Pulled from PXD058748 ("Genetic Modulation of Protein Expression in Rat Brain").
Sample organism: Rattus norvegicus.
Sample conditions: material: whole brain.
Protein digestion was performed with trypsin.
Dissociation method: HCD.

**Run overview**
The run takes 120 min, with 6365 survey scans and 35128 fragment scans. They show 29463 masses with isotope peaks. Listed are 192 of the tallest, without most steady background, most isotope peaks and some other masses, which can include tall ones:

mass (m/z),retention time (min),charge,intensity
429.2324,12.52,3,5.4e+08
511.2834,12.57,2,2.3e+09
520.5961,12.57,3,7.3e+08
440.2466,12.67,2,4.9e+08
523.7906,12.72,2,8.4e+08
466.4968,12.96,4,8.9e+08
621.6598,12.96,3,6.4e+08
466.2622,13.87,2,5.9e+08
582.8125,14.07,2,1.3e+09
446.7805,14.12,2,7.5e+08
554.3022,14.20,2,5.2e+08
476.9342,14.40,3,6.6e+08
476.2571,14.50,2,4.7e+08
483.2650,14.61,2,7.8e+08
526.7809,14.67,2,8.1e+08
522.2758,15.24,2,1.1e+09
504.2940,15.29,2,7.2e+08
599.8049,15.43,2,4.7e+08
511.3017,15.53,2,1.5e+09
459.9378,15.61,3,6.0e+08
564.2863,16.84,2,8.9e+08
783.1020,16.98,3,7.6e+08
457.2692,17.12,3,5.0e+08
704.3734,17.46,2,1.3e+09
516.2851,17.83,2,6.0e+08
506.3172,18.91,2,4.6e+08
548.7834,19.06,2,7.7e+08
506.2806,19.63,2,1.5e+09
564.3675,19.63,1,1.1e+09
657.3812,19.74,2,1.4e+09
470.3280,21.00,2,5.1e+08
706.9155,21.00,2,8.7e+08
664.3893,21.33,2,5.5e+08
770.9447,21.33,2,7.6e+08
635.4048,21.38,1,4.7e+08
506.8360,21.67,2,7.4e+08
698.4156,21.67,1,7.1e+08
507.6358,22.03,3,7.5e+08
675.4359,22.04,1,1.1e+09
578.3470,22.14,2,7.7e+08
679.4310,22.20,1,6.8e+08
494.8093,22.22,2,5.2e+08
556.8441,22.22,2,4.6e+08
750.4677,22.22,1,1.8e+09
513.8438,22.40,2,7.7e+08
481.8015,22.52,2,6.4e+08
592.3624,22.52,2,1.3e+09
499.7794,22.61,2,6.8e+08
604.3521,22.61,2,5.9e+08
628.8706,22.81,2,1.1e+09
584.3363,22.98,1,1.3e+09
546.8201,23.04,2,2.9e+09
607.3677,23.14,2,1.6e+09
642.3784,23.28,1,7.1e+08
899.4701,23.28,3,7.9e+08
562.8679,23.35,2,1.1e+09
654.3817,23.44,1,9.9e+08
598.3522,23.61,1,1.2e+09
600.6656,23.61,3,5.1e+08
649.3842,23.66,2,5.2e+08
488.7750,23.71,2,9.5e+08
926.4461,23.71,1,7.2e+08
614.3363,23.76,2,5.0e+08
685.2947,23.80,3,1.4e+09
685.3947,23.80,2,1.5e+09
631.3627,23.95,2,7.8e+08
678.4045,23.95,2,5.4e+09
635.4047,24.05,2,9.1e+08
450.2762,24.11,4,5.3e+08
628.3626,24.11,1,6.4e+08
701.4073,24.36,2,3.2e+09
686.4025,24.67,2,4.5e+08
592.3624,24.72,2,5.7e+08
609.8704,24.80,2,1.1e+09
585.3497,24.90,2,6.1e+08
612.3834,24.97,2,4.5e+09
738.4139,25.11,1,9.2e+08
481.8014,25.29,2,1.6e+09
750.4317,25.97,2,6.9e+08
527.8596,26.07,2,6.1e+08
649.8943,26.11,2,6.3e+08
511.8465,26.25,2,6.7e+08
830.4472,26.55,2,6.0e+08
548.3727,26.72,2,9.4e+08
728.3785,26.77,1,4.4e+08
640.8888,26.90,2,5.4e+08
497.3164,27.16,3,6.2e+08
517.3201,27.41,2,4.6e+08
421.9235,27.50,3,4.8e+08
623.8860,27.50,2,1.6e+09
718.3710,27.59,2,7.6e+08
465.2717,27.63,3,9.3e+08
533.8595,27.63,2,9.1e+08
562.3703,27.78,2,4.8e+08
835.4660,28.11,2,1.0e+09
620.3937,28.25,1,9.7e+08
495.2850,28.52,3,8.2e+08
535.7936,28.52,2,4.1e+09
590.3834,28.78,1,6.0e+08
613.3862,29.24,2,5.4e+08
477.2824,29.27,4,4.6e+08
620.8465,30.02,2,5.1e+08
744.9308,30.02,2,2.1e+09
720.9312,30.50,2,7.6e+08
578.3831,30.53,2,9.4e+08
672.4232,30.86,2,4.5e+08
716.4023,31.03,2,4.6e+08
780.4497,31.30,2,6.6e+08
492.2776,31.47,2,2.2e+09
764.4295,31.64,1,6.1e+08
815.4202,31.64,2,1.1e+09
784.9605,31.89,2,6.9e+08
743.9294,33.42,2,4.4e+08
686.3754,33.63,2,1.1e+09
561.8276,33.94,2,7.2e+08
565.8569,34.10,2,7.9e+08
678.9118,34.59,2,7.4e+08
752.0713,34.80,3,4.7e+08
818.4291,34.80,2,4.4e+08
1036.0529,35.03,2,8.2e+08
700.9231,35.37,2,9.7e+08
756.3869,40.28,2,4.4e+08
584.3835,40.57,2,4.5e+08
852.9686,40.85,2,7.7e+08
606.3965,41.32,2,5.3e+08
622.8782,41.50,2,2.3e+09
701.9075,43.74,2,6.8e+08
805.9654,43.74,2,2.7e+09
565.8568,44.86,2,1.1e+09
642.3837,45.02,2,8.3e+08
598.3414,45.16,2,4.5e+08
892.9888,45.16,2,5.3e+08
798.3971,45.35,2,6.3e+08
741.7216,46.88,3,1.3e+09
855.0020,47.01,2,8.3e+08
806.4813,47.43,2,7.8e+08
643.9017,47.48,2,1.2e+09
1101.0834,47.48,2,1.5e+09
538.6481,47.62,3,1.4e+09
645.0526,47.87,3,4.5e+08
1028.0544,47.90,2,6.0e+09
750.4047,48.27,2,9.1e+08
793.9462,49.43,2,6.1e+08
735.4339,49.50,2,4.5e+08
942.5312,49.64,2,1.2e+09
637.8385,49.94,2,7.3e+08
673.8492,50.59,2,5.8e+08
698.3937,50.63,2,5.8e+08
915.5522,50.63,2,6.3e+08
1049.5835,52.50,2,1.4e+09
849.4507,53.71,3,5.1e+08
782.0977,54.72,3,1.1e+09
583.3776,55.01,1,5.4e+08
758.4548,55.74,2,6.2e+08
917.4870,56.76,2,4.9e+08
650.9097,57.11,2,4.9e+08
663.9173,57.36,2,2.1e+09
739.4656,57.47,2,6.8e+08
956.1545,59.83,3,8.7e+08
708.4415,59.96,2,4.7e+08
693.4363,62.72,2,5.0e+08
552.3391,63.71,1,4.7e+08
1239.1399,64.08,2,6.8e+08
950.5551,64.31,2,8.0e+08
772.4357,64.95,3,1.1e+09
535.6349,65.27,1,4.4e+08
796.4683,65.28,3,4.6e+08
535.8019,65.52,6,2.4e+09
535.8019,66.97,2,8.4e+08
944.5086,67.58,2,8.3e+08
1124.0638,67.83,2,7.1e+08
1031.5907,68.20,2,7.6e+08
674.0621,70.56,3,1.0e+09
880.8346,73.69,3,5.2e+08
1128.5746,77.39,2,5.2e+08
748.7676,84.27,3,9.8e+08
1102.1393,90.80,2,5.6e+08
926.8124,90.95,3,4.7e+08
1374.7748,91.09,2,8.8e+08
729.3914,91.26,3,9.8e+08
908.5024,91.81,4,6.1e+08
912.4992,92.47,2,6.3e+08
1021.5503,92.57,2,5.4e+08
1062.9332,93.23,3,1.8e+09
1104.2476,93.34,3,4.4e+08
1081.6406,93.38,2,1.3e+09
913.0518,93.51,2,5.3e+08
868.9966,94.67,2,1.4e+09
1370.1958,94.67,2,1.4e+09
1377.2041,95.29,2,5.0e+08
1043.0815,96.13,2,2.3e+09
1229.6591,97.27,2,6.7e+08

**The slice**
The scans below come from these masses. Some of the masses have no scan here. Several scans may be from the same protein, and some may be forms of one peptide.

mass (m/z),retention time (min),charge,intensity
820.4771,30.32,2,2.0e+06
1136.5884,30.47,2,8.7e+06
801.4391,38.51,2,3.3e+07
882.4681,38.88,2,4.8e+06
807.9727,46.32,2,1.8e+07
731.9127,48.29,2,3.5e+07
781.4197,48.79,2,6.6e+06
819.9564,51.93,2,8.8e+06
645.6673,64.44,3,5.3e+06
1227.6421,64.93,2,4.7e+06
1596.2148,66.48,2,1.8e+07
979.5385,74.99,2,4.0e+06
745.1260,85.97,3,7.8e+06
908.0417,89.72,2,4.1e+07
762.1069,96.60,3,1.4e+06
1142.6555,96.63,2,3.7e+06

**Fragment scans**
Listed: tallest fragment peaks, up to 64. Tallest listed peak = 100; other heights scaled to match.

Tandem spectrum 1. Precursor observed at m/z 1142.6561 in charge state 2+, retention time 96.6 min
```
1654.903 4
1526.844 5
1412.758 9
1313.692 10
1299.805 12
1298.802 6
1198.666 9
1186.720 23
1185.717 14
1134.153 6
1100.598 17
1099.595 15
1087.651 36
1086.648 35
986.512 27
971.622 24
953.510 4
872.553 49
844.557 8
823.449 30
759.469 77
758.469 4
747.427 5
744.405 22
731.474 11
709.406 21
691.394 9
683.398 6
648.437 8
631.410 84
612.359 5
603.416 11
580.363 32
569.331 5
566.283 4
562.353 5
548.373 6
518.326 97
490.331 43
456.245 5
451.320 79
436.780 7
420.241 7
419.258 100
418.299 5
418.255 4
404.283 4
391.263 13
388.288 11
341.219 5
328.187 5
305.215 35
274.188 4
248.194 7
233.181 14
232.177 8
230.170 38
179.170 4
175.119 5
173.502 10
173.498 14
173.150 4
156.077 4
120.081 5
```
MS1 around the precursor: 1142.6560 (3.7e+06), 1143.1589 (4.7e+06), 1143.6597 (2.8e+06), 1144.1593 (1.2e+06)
Candidate: [TMTpro]-NVIQLVDVLYNEEK[TMTpro], very high
Source protein: Serine/threonine-protein kinase STK11 (Stk11, D4AE59)
Peaks accounted for:
  305.215 tag ion
  328.187 LVD internal
  341.219 VIQ internal
  391.263 a1
  419.258 b1
  451.320 y1
  456.245 QLVD internal
  490.331 a2
  518.326 b2
  562.353 y2-H2O
  580.363 y2
  603.416 a3
  631.410 b3
  691.394 y3-H2O
  709.406 y3
  731.474 a4
  759.469 b4
  823.449 y4
  844.557 a5
  872.553 b5
  971.622 b6
  986.512 y5
  1086.648 b7
  1087.651 b7 isotope
  1099.595 y6
  1100.598 y6 isotope
  1134.153 precursor-NH3++
  1185.717 b8
  1198.666 y7
  1298.802 b9
  1313.692 y8
  1412.758 y9

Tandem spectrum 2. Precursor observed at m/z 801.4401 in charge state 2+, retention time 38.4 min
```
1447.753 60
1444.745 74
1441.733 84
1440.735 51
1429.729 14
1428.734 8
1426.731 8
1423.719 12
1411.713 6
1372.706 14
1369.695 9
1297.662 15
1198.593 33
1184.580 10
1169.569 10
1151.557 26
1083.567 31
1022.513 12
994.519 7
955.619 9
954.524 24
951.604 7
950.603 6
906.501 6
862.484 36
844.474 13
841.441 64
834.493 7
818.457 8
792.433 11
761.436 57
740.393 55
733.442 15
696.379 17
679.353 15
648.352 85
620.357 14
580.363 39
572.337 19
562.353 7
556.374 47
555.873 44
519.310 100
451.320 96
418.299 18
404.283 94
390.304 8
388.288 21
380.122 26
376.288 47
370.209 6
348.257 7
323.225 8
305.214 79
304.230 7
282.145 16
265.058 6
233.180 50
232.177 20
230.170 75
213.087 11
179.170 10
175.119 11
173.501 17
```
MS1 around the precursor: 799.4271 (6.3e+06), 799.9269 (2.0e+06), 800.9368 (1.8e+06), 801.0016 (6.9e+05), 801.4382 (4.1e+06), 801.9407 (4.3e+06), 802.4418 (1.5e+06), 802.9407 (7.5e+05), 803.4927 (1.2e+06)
Candidate: [TMTpro]-VDELTC[Carbamidomethyl]EK[TMTpro], very high
Source protein: C-Jun-amino-terminal kinase-interacting protein 4 (Spag9, A0A0G2K6E8)
Peaks accounted for:
  305.214 tag ion
  376.288 a1
  404.283 b1
  451.320 y1
  519.310 b2
  562.353 y2-H2O
  580.363 y2
  620.357 a3
  648.352 b3
  733.442 a4
  740.393 y3
  761.436 b4
  792.433 precursor-H2O++
  834.493 a5
  841.441 y4
  844.474 b5-H2O
  862.484 b5
  954.524 y5
  994.519 a6
  1022.513 b6
  1083.567 y6
  1151.557 b7
  1198.593 y7

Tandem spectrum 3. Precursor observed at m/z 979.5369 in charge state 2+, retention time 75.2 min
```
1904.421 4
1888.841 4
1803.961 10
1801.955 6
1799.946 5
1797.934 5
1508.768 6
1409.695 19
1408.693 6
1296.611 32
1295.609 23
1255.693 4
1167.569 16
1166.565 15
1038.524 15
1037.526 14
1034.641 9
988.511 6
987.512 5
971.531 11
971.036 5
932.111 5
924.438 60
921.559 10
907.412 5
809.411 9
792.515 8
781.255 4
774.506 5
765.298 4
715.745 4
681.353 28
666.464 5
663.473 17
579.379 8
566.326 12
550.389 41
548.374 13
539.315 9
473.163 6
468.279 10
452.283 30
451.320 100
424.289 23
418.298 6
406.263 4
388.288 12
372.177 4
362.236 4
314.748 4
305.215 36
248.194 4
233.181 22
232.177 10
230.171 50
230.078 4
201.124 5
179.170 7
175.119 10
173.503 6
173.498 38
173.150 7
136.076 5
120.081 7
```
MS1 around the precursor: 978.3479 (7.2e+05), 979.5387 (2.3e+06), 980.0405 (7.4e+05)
Candidate: [TMTpro]-FNDQDIEEIVK[TMTpro], very high
Source protein: RNA polymerase-associated protein RTF1 homolog (Rtf1, A0A8I6AGX2)
Peaks accounted for:
  120.081 F immonium
  230.078 ND internal
  305.215 tag ion
  372.177 IEE internal
  424.289 a1
  451.320 y1
  452.283 b1
  473.163 NDQD internal
  550.389 y2
  566.326 b2
  663.473 y3
  681.353 b3
  774.506 y4-H2O
  792.515 y4
  809.411 b4
  907.412 b5-NH3
  921.559 y5
  924.438 b5
  971.036 precursor-NH3++
  1034.641 y6
  1037.526 b6
  1038.524 b6 isotope
  1166.565 b7
  1167.569 b7 isotope
  1295.609 b8
  1296.611 b8 isotope
  1408.693 b9

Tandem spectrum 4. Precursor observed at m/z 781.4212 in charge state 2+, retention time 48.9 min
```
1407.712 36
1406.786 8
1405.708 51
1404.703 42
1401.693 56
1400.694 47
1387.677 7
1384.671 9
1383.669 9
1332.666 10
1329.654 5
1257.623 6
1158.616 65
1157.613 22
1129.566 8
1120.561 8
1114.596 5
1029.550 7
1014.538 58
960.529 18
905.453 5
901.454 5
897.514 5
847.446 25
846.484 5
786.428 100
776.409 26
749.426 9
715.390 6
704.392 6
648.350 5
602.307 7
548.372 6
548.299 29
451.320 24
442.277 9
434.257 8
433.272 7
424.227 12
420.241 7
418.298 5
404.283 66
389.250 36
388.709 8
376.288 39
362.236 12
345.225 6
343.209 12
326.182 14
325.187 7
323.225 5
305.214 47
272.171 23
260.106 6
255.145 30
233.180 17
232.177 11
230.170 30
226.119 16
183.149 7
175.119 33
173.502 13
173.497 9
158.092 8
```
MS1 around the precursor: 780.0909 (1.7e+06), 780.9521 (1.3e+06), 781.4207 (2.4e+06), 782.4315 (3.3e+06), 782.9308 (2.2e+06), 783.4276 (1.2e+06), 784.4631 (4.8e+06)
Candidate: [TMTpro]-GADIDALC[Carbamidomethyl]VAPR, very high
Source protein: Poly(A) polymerase (Papola, A0A8I6A6U9)
Peaks accounted for:
  158.092 y1-NH3
  175.119 y1
  255.145 y2-NH3
  272.171 y2
  305.214 tag ion
  326.182 y3-NH3
  343.209 y3
  362.236 b1
  433.272 b2
  442.277 y4
  548.299 b3
  602.307 y5
  715.390 y6
  776.409 b5
  786.428 y7
  847.446 b6
  901.454 y8
  960.529 b7
  1014.538 y9
  1120.561 b8
  1129.566 y10

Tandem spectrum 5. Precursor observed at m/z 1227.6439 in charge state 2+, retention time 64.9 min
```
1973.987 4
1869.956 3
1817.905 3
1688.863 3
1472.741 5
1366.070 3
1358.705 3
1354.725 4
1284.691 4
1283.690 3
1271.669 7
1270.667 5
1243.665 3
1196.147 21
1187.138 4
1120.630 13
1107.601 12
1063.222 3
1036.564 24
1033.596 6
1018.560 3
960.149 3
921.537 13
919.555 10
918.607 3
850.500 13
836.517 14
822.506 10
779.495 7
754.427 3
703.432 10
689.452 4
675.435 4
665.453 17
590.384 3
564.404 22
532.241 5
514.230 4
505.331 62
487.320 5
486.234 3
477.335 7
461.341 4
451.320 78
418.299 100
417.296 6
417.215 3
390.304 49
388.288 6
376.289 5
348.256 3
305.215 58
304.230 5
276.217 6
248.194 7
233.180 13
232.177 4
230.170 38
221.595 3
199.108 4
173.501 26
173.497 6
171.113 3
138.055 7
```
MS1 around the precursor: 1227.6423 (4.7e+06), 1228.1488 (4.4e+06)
Candidate: [TMTpro]-ISPTFADAYSNM[Oxidation]GNTLK[TMTpro], very high
Source protein: UDP-N-acetylglucosamine--peptide N-acetylglucosaminyltransferase 110 kDa subunit (Ogt, P56558)
Peaks accounted for:
  171.113 PT-CO internal
  199.108 PT internal
  305.215 tag ion
  390.304 a1
  417.215 PTFA internal
  418.299 b1
  451.320 y1
  477.335 a2
  487.320 b2-H2O
  505.331 b2
  532.241 PTFAD internal
  564.404 y2
  665.453 y3
  675.435 a4
  703.432 b4
  779.495 y4
  822.506 a5
  836.517 y5
  850.500 b5
  919.555 y6-CH4SO
  921.537 b6
  1018.560 b7-H2O
  1033.596 y7-CH4SO
  1036.564 b7
  1107.601 b8
  1120.630 y8-CH4SO
  1270.667 b9
  1271.669 b9 isotope
  1283.690 y9-CH4SO
  1284.691 y9-CH4SO isotope
  1354.725 y10-CH4SO

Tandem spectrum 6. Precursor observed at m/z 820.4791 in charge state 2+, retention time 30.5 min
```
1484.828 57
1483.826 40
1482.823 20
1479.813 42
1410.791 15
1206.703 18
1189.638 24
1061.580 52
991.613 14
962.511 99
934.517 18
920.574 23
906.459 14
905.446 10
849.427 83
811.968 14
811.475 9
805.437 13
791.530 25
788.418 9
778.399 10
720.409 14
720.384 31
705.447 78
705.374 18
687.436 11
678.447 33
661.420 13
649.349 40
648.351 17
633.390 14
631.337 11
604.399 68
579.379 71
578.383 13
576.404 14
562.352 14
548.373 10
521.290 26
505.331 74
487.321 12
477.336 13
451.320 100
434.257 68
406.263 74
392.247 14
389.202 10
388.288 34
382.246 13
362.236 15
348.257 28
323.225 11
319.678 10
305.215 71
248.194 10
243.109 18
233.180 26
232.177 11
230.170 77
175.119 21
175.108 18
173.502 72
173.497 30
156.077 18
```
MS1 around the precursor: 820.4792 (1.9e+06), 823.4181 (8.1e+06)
Candidate: [TMTpro]-ESQAELVQK[TMTpro], very high
Source protein: Leucine zipper putative tumor suppressor 2 (Lzts2, Q3LUD4)
Peaks accounted for:
  305.215 tag ion
  406.263 a1
  434.257 b1
  451.320 y1
  521.290 b2
  562.352 y2-NH3
  579.379 y2
  631.337 b3-H2O
  649.349 b3
  661.420 y3-NH3
  678.447 y3
  720.384 b4
  791.530 y4
  811.475 precursor-H2O++
  811.968 precursor-NH3++
  849.427 b5
  920.574 y5
  934.517 a6
  962.511 b6
  991.613 y6
  1061.580 b7
  1189.638 b8
  1206.703 y8

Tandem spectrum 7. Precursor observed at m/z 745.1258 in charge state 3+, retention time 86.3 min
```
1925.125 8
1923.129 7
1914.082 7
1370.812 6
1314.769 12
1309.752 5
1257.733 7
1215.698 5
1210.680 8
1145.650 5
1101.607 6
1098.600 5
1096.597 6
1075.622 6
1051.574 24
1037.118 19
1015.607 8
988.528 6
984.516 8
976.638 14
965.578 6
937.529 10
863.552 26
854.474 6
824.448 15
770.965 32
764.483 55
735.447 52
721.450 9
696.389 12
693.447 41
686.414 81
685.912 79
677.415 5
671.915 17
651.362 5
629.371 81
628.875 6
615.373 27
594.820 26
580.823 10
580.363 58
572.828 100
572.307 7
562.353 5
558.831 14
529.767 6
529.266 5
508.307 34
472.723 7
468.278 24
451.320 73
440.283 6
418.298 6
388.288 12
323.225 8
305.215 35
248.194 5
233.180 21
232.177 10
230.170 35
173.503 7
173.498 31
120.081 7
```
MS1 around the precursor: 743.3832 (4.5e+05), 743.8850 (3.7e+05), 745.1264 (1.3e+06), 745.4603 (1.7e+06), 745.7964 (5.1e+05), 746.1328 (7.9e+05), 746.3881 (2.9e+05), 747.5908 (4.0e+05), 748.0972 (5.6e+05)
Candidate: [TMTpro]-YK[TMTpro]DEILVALEK[TMTpro], very high
Source protein: Plexin-A1 (Plxna1, A0A8I6AGW9)
Peaks accounted for:
  305.215 tag ion
  440.283 a1
  451.320 y1
  468.278 b1
  508.307 b3++
  562.353 y2-H2O
  572.828 b4++
  580.363 y2
  629.371 b5++
  685.912 b6++
  686.414 b6++ isotope
  693.447 y3
  735.447 b7++
  764.483 y4
  770.965 b8++
  863.552 y5
  976.638 y6
  1015.607 b3
  1257.733 b5
  1370.812 b6

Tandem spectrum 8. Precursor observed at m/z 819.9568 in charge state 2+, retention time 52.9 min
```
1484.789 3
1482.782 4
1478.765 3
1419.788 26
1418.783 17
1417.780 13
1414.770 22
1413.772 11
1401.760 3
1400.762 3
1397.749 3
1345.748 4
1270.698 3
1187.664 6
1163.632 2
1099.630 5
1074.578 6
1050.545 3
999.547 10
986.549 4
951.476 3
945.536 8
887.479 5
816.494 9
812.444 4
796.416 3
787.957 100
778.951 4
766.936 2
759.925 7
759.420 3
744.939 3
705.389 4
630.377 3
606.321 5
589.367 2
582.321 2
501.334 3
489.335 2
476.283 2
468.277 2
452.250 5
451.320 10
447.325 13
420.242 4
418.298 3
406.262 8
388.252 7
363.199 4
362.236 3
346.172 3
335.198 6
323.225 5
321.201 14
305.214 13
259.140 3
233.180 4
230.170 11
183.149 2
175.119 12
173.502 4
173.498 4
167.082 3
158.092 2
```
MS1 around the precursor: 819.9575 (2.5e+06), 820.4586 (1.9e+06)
Candidate: [TMTpro]-M[Oxidation]IEEAGVIISTR, very high
Source protein: Cytosolic acyl coenzyme A thioester hydrolase (Acot7, Q64559)
Peaks accounted for:
  158.092 y1-NH3
  175.119 y1
  259.140 y2-NH3
  305.214 tag ion
  346.172 y3-NH3
  363.199 y3
  452.250 b1
  476.283 y4
  501.334 b2-CH4SO
  589.367 y5
  630.377 b3-CH4SO
  759.420 b4-CH4SO
  787.957 precursor-CH4SO++
  816.494 y8
  887.479 b6-CH4SO
  945.536 y9
  951.476 b6
  986.549 b7-CH4SO
  1050.545 b7
  1074.578 y10
  1099.630 b8-CH4SO
  1163.632 b8
  1187.664 y11
  1345.748 b10-H2O

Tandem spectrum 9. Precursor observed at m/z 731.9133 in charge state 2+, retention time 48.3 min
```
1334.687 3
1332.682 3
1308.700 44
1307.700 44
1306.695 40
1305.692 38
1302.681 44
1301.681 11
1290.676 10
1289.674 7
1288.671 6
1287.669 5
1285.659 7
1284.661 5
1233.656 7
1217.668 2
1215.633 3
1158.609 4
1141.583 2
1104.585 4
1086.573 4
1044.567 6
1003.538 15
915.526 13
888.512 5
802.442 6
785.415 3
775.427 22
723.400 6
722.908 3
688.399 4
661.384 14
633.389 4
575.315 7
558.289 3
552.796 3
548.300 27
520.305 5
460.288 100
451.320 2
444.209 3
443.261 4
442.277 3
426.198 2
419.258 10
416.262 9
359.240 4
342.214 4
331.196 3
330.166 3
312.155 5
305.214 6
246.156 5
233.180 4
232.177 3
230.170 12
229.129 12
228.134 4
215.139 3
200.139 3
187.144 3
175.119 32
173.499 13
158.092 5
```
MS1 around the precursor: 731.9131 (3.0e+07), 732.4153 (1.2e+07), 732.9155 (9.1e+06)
Candidate: [TMTpro]-NEINIDTLAR, very high
Source protein: ER membrane protein complex subunit 1 (Emc1, A0A8I5ZYA8)
Peaks accounted for:
  158.092 y1-NH3
  175.119 y1
  187.144 TL-CO internal
  200.139 IN-CO internal
  215.139 TL internal
  228.134 IN internal
  229.129 y2-NH3
  246.156 y2
  305.214 tag ion
  312.155 IDT-H2O internal
  330.166 IDT internal
  342.214 y3-NH3
  359.240 y3
  419.258 b1
  442.277 y4-H2O
  443.261 y4-NH3
  444.209 NIDT internal
  460.288 y4
  520.305 a2
  548.300 b2
  558.289 y5-NH3
  575.315 y5
  633.389 a3
  661.384 b3
  688.399 y6
  722.908 precursor-H2O++
  723.400 precursor-NH3++
  775.427 b4
  785.415 y7-NH3
  802.442 y7
  888.512 b5
  915.526 y8
  1003.538 b6
  1044.567 y9
  1086.573 b7-H2O
  1104.585 b7
  1217.668 b8

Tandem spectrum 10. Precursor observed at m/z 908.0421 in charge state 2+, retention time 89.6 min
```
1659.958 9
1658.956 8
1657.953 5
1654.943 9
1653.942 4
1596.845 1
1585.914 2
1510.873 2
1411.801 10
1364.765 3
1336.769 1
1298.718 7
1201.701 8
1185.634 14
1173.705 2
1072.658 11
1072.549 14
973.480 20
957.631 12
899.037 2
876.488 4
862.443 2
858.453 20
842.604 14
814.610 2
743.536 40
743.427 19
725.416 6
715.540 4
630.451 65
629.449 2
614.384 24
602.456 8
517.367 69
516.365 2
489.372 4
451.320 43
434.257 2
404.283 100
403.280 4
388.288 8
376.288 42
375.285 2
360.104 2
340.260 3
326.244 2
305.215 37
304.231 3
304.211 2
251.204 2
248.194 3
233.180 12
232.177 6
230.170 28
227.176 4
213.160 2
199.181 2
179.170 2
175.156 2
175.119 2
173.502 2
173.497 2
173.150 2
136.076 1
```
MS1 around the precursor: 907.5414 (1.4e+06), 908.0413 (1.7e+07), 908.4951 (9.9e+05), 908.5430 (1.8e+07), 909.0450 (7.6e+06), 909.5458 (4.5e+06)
Candidate: [TMTpro]-VLLLVDDEYK[TMTpro], very high
Source protein: ER membrane protein complex subunit 1 (Emc1, A0A8I5ZYA8)
Peaks accounted for:
  136.076 Y immonium
  199.181 LL-CO internal
  213.160 LV internal
  227.176 LL internal
  305.215 tag ion
  326.244 LLV internal
  340.260 LLL internal
  360.104 DDE internal
  376.288 a1
  404.283 b1
  451.320 y1
  489.372 a2
  517.367 b2
  602.456 a3
  614.384 y2
  630.451 b3
  715.540 a4
  725.416 y3-H2O
  743.427 y3
  743.536 b4
  814.610 a5
  842.604 b5
  858.453 y4
  899.037 precursor-H2O++
  957.631 b6
  973.480 y5
  1072.549 y6
  1072.658 b7
  1173.705 a8
  1185.634 y7
  1201.701 b8
  1298.718 y8
  1336.769 a9
  1364.765 b9
  1411.801 y9

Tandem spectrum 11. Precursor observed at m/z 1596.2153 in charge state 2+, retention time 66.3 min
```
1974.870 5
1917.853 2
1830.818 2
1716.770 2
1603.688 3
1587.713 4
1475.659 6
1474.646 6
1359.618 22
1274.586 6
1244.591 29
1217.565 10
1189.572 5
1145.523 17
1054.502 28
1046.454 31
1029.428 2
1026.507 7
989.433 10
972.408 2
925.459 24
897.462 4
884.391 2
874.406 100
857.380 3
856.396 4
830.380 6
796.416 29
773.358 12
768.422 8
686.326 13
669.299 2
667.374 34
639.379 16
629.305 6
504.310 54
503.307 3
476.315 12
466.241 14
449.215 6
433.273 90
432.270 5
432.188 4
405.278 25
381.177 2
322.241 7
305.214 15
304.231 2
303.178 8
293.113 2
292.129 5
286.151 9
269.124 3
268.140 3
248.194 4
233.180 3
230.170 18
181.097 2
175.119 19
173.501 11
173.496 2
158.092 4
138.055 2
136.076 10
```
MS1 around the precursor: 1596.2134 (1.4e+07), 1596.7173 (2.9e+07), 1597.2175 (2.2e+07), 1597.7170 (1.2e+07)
Candidate: [TMTpro]-QAYEEEYGSNLEDDVVGDTSGYYQR, very high
Source protein: Annexin A5 (Anxa5, P14668)
Peaks accounted for:
  136.076 Y immonium
  158.092 y1-NH3
  175.119 y1
  286.151 y2-NH3
  292.129 YQ internal
  293.113 YE internal
  303.178 y2
  305.214 tag ion
  405.278 a1
  433.273 b1
  449.215 y3-NH3
  466.241 y3
  476.315 a2
  504.310 b2
  629.305 y4
  639.379 a3
  667.374 b3
  669.299 y5-NH3
  686.326 y5
  768.422 a4
  773.358 y6
  796.416 b4
  856.396 y7-H2O
  857.380 y7-NH3
  874.406 y7
  897.462 a5
  925.459 b5
  972.408 y8-NH3
  989.433 y8
  1026.507 a6
  1029.428 y9-NH3
  1046.454 y9
  1054.502 b6
  1145.523 y10
  1189.572 a7
  1217.565 b7
  1244.591 y11
  1274.586 b8
  1359.618 y12
  1474.646 y13
  1475.659 b10
  1587.713 precursor-NH3++
  1603.688 y14
  1716.770 y15
  1830.818 y16
  1917.853 y17
  1974.870 y18

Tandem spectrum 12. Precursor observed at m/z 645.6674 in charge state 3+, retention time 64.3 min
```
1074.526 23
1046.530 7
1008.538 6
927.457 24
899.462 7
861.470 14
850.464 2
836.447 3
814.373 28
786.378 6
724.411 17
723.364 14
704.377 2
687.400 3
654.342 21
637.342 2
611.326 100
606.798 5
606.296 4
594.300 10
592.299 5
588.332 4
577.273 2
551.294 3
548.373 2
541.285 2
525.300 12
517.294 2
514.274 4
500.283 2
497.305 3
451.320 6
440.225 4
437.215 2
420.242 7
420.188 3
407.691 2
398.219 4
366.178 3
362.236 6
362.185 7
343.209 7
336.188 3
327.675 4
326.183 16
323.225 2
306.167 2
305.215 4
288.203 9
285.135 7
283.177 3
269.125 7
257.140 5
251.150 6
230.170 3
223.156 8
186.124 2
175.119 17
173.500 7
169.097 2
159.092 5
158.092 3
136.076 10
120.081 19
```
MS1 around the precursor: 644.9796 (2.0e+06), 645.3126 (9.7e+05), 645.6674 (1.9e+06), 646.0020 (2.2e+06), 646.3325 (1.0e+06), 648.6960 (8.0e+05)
Candidate: [TMTpro]-GYEC[Carbamidomethyl]LFHIPGNPAR, very high
Source protein: Plexin-A1 (Plxna1, A0A8I6AGW9)
Peaks accounted for:
  120.081 F immonium
  136.076 Y immonium
  158.092 y1-NH3
  169.097 PA internal
  175.119 y1
  223.156 HI-CO internal
  251.150 HI internal
  257.140 FH-CO internal
  269.125 PGN internal
  285.135 FH internal
  305.215 tag ion
  306.167 y6++
  326.183 y3-NH3
  343.209 y3
  362.236 b1
  366.178 PGNP internal
  398.219 LFH internal
  437.215 PGNPA internal
  440.225 y4-NH3
  497.305 a2
  514.274 y5
  525.300 b2
  594.300 y6-NH3
  606.296 b7++
  606.798 b7++ isotope
  611.326 y6
  654.342 b3
  724.411 y7
  786.378 a4
  814.373 b4
  861.470 y8
  899.462 a5
  927.457 b5
  1008.538 y9
  1046.530 a6
  1074.526 b6

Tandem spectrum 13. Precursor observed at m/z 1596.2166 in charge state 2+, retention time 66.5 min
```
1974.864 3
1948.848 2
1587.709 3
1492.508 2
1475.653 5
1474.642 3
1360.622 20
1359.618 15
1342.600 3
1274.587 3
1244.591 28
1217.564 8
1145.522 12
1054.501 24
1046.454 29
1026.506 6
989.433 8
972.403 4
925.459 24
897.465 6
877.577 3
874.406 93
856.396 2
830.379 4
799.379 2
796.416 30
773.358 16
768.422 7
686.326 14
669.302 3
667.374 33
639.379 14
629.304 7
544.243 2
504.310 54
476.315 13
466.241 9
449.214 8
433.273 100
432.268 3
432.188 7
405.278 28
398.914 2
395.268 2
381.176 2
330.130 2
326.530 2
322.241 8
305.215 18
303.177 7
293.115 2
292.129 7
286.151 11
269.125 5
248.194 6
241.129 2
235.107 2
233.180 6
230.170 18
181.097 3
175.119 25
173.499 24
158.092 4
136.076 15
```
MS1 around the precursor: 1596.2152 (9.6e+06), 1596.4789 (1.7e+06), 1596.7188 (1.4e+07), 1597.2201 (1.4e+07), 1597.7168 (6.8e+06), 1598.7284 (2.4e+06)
The same precursor as scan 11 and at about the same time. Recurring here: scan 11's y7, y8, y9, y10, y11, y12, y13 and y18.
Candidate: [TMTpro]-QAYEEEYGSNLEDDVVGDTSGYYQR, very high
Source protein: Annexin A5 (Anxa5, P14668)
Peaks accounted for:
  136.076 Y immonium
  158.092 y1-NH3
  175.119 y1
  235.107 AY internal
  286.151 y2-NH3
  292.129 YQ internal
  293.115 YE internal
  303.177 y2
  305.215 tag ion
  330.130 DDV internal
  405.278 a1
  433.273 b1
  449.214 y3-NH3
  466.241 y3
  476.315 a2
  504.310 b2
  629.304 y4
  639.379 a3
  667.374 b3
  669.302 y5-NH3
  686.326 y5
  768.422 a4
  773.358 y6
  796.416 b4
  856.396 y7-H2O
  874.406 y7
  897.465 a5
  925.459 b5
  972.403 y8-NH3
  989.433 y8
  1026.506 a6
  1046.454 y9
  1054.501 b6
  1145.522 y10
  1217.564 b7
  1244.591 y11
  1274.587 b8
  1342.600 y12-NH3
  1359.618 y12
  1360.622 y12 isotope
  1474.642 y13
  1475.653 b10
  1587.709 precursor-NH3++
  1974.864 y18

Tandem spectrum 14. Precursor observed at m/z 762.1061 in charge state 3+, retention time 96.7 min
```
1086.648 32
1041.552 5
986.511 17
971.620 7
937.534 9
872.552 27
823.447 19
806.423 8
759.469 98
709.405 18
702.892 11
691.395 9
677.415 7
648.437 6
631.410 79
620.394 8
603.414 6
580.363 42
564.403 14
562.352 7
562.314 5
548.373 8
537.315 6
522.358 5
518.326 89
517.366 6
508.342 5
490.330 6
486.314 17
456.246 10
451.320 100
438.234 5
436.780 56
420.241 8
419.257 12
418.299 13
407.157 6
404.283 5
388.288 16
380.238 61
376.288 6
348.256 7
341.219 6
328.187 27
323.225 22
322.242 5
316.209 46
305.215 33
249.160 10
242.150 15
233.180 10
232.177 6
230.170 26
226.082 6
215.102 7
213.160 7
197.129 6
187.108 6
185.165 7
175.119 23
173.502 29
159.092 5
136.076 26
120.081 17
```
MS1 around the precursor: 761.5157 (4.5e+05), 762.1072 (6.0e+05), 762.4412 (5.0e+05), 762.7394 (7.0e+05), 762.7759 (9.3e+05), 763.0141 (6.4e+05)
Same neutral mass as scan 1, at another charge and at about the same time. The peaks in common include scan 1's b5, b6, b7, y1, y2, y3, y4 and y5.
Candidate: [TMTpro]-NVIQLVDVLYNEEK[TMTpro], very high
Source protein: Serine/threonine-protein kinase STK11 (Stk11, D4AE59)
Peaks accounted for:
  136.076 Y immonium
  185.165 VI-CO internal
  187.108 VD-CO internal
  213.160 VI internal
  215.102 VD internal
  242.150 IQ internal
  305.215 tag ion
  328.187 LVD internal
  341.219 VIQ internal
  407.157 YNE internal
  419.257 b1
  451.320 y1
  456.246 QLVD internal
  490.330 a2
  518.326 b2
  562.352 y2-H2O
  580.363 y2
  603.414 a3
  631.410 b3
  691.395 y3-H2O
  709.405 y3
  759.469 b4
  806.423 y4-NH3
  823.447 y4
  872.552 b5
  971.620 b6
  986.511 y5
  1086.648 b7

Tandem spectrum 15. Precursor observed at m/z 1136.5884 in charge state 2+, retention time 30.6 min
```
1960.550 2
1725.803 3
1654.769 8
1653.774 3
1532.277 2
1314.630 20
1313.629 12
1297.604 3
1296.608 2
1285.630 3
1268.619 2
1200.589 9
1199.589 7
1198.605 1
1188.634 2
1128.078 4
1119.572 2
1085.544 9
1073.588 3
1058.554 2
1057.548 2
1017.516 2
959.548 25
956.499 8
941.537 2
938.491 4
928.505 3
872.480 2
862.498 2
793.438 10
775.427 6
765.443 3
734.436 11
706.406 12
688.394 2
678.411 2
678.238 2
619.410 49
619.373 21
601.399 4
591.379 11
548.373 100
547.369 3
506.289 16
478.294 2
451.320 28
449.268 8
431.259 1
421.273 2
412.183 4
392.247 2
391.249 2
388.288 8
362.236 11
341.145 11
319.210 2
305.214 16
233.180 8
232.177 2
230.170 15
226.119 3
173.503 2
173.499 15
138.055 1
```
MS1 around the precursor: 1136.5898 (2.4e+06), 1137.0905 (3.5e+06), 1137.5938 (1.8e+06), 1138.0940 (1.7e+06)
Candidate: [TMTpro]-GSGISSYENNPQDAPK[TMTpro], very high
Source protein: Ectonucleoside triphosphate diphosphohydrolase 3 (Entpd3, A0A0G2K5S7)
Peaks accounted for:
  226.119 PQ internal
  305.214 tag ion
  341.145 PQD internal
  362.236 b1
  412.183 PQDA internal
  421.273 a2
  431.259 b2-H2O
  449.268 b2
  451.320 y1
  478.294 a3
  506.289 b3
  548.373 y2
  591.379 a4
  601.399 y3-H2O
  619.373 b4
  619.410 y3
  678.411 a5
  688.394 b5-H2O
  706.406 b5
  734.436 y4
  765.443 a6
  775.427 b6-H2O
  793.438 b6
  862.498 y5
  928.505 a7
  938.491 b7-H2O
  941.537 y6-H2O
  956.499 b7
  959.548 y6
  1057.548 a8
  1058.554 a8 isotope
  1073.588 y7
  1085.544 b8
  1128.078 precursor-NH3++
  1199.589 b9
  1200.589 b9 isotope
  1285.630 a10
  1296.608 b10-NH3
  1297.604 b10-NH3 isotope
  1313.629 b10
  1653.774 b13

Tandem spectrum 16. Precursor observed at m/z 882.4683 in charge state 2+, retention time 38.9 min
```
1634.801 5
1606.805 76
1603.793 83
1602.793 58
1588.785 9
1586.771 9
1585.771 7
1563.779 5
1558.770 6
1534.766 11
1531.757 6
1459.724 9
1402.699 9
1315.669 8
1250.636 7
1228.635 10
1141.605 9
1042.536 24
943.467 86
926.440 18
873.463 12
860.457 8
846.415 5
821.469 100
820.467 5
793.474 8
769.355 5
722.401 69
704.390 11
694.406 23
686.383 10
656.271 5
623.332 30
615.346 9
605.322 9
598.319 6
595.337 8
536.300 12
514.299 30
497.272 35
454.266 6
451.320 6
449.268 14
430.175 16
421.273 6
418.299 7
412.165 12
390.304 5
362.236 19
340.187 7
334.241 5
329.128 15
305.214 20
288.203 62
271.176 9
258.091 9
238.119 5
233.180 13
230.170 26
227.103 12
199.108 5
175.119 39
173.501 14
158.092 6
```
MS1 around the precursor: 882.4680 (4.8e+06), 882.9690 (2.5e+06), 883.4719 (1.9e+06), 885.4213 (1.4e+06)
Candidate: [TMTpro]-GSSSVVPC[Carbamidomethyl]ATPELR, very high
Source protein: Reticulon-4 receptor-like 1 (Rtn4rl1, Q80WD0)
Peaks accounted for:
  158.092 y1-NH3
  175.119 y1
  199.108 TP internal
  227.103 PE internal
  258.091 PC[Carbamidomethyl] internal
  271.176 y2-NH3
  288.203 y2
  305.214 tag ion
  329.128 PC[Carbamidomethyl]A internal
  334.241 a1
  340.187 PEL internal
  362.236 b1
  421.273 a2
  430.175 PC[Carbamidomethyl]AT internal
  449.268 b2
  497.272 y4-NH3
  514.299 y4
  536.300 b3
  595.337 a4
  598.319 y5-NH3
  605.322 b4-H2O
  615.346 y5
  623.332 b4
  656.271 PC[Carbamidomethyl]ATPE internal
  686.383 y6
  694.406 a5
  704.390 b5-H2O
  722.401 b5
  793.474 a6
  821.469 b6
  846.415 y7
  873.463 precursor-H2O++
  926.440 y8-NH3
  943.467 y8
  1042.536 y9
  1141.605 y10
  1228.635 y11
  1250.636 b10
  1315.669 y12
  1402.699 y13

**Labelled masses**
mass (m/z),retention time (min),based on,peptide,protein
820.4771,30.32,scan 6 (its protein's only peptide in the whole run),[TMTpro]-ESQAELVQK[TMTpro],Lzts2 (rests on one peptide)
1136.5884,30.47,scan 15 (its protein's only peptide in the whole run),[TMTpro]-GSGISSYENNPQDAPK[TMTpro],Entpd3 (rests on one peptide)
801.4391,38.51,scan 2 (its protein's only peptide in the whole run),[TMTpro]-VDELTC[Carbamidomethyl]EK[TMTpro],Spag9 (rests on one peptide)
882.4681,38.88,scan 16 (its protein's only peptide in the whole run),[TMTpro]-GSSSVVPC[Carbamidomethyl]ATPELR,Rtn4rl1 (rests on one peptide)
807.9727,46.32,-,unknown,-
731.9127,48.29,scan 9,[TMTpro]-NEINIDTLAR,Emc1
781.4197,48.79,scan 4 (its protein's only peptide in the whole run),[TMTpro]-GADIDALC[Carbamidomethyl]VAPR,Papola (rests on one peptide)
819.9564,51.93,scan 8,[TMTpro]-M[Oxidation]IEEAGVIISTR,Acot7
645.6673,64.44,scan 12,[TMTpro]-GYEC[Carbamidomethyl]LFHIPGNPAR,Plxna1
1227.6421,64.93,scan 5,[TMTpro]-ISPTFADAYSNM[Oxidation]GNTLK[TMTpro],Ogt
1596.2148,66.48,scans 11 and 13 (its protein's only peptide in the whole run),[TMTpro]-QAYEEEYGSNLEDDVVGDTSGYYQR,Anxa5 (rests on one peptide)
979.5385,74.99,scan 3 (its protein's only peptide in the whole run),[TMTpro]-FNDQDIEEIVK[TMTpro],Rtf1 (rests on one peptide)
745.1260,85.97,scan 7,[TMTpro]-YK[TMTpro]DEILVALEK[TMTpro],Plxna1
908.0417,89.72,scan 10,[TMTpro]-VLLLVDDEYK[TMTpro],Emc1
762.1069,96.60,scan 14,[TMTpro]-NVIQLVDVLYNEEK[TMTpro],Stk11
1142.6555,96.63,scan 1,[TMTpro]-NVIQLVDVLYNEEK[TMTpro],Stk11

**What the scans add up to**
- Scans 7 and 12: 2 peptides of Plexin-A1 (Plxna1, A0A8I6AGW9). These scans cover residues 840-853 and 1961-1971 of its 1995 residues.
- Scans 9 and 10: 2 peptides of ER membrane protein complex subunit 1 (Emc1, A0A8I5ZYA8). These scans cover residues 521-530 and 642-651 of its 996 residues.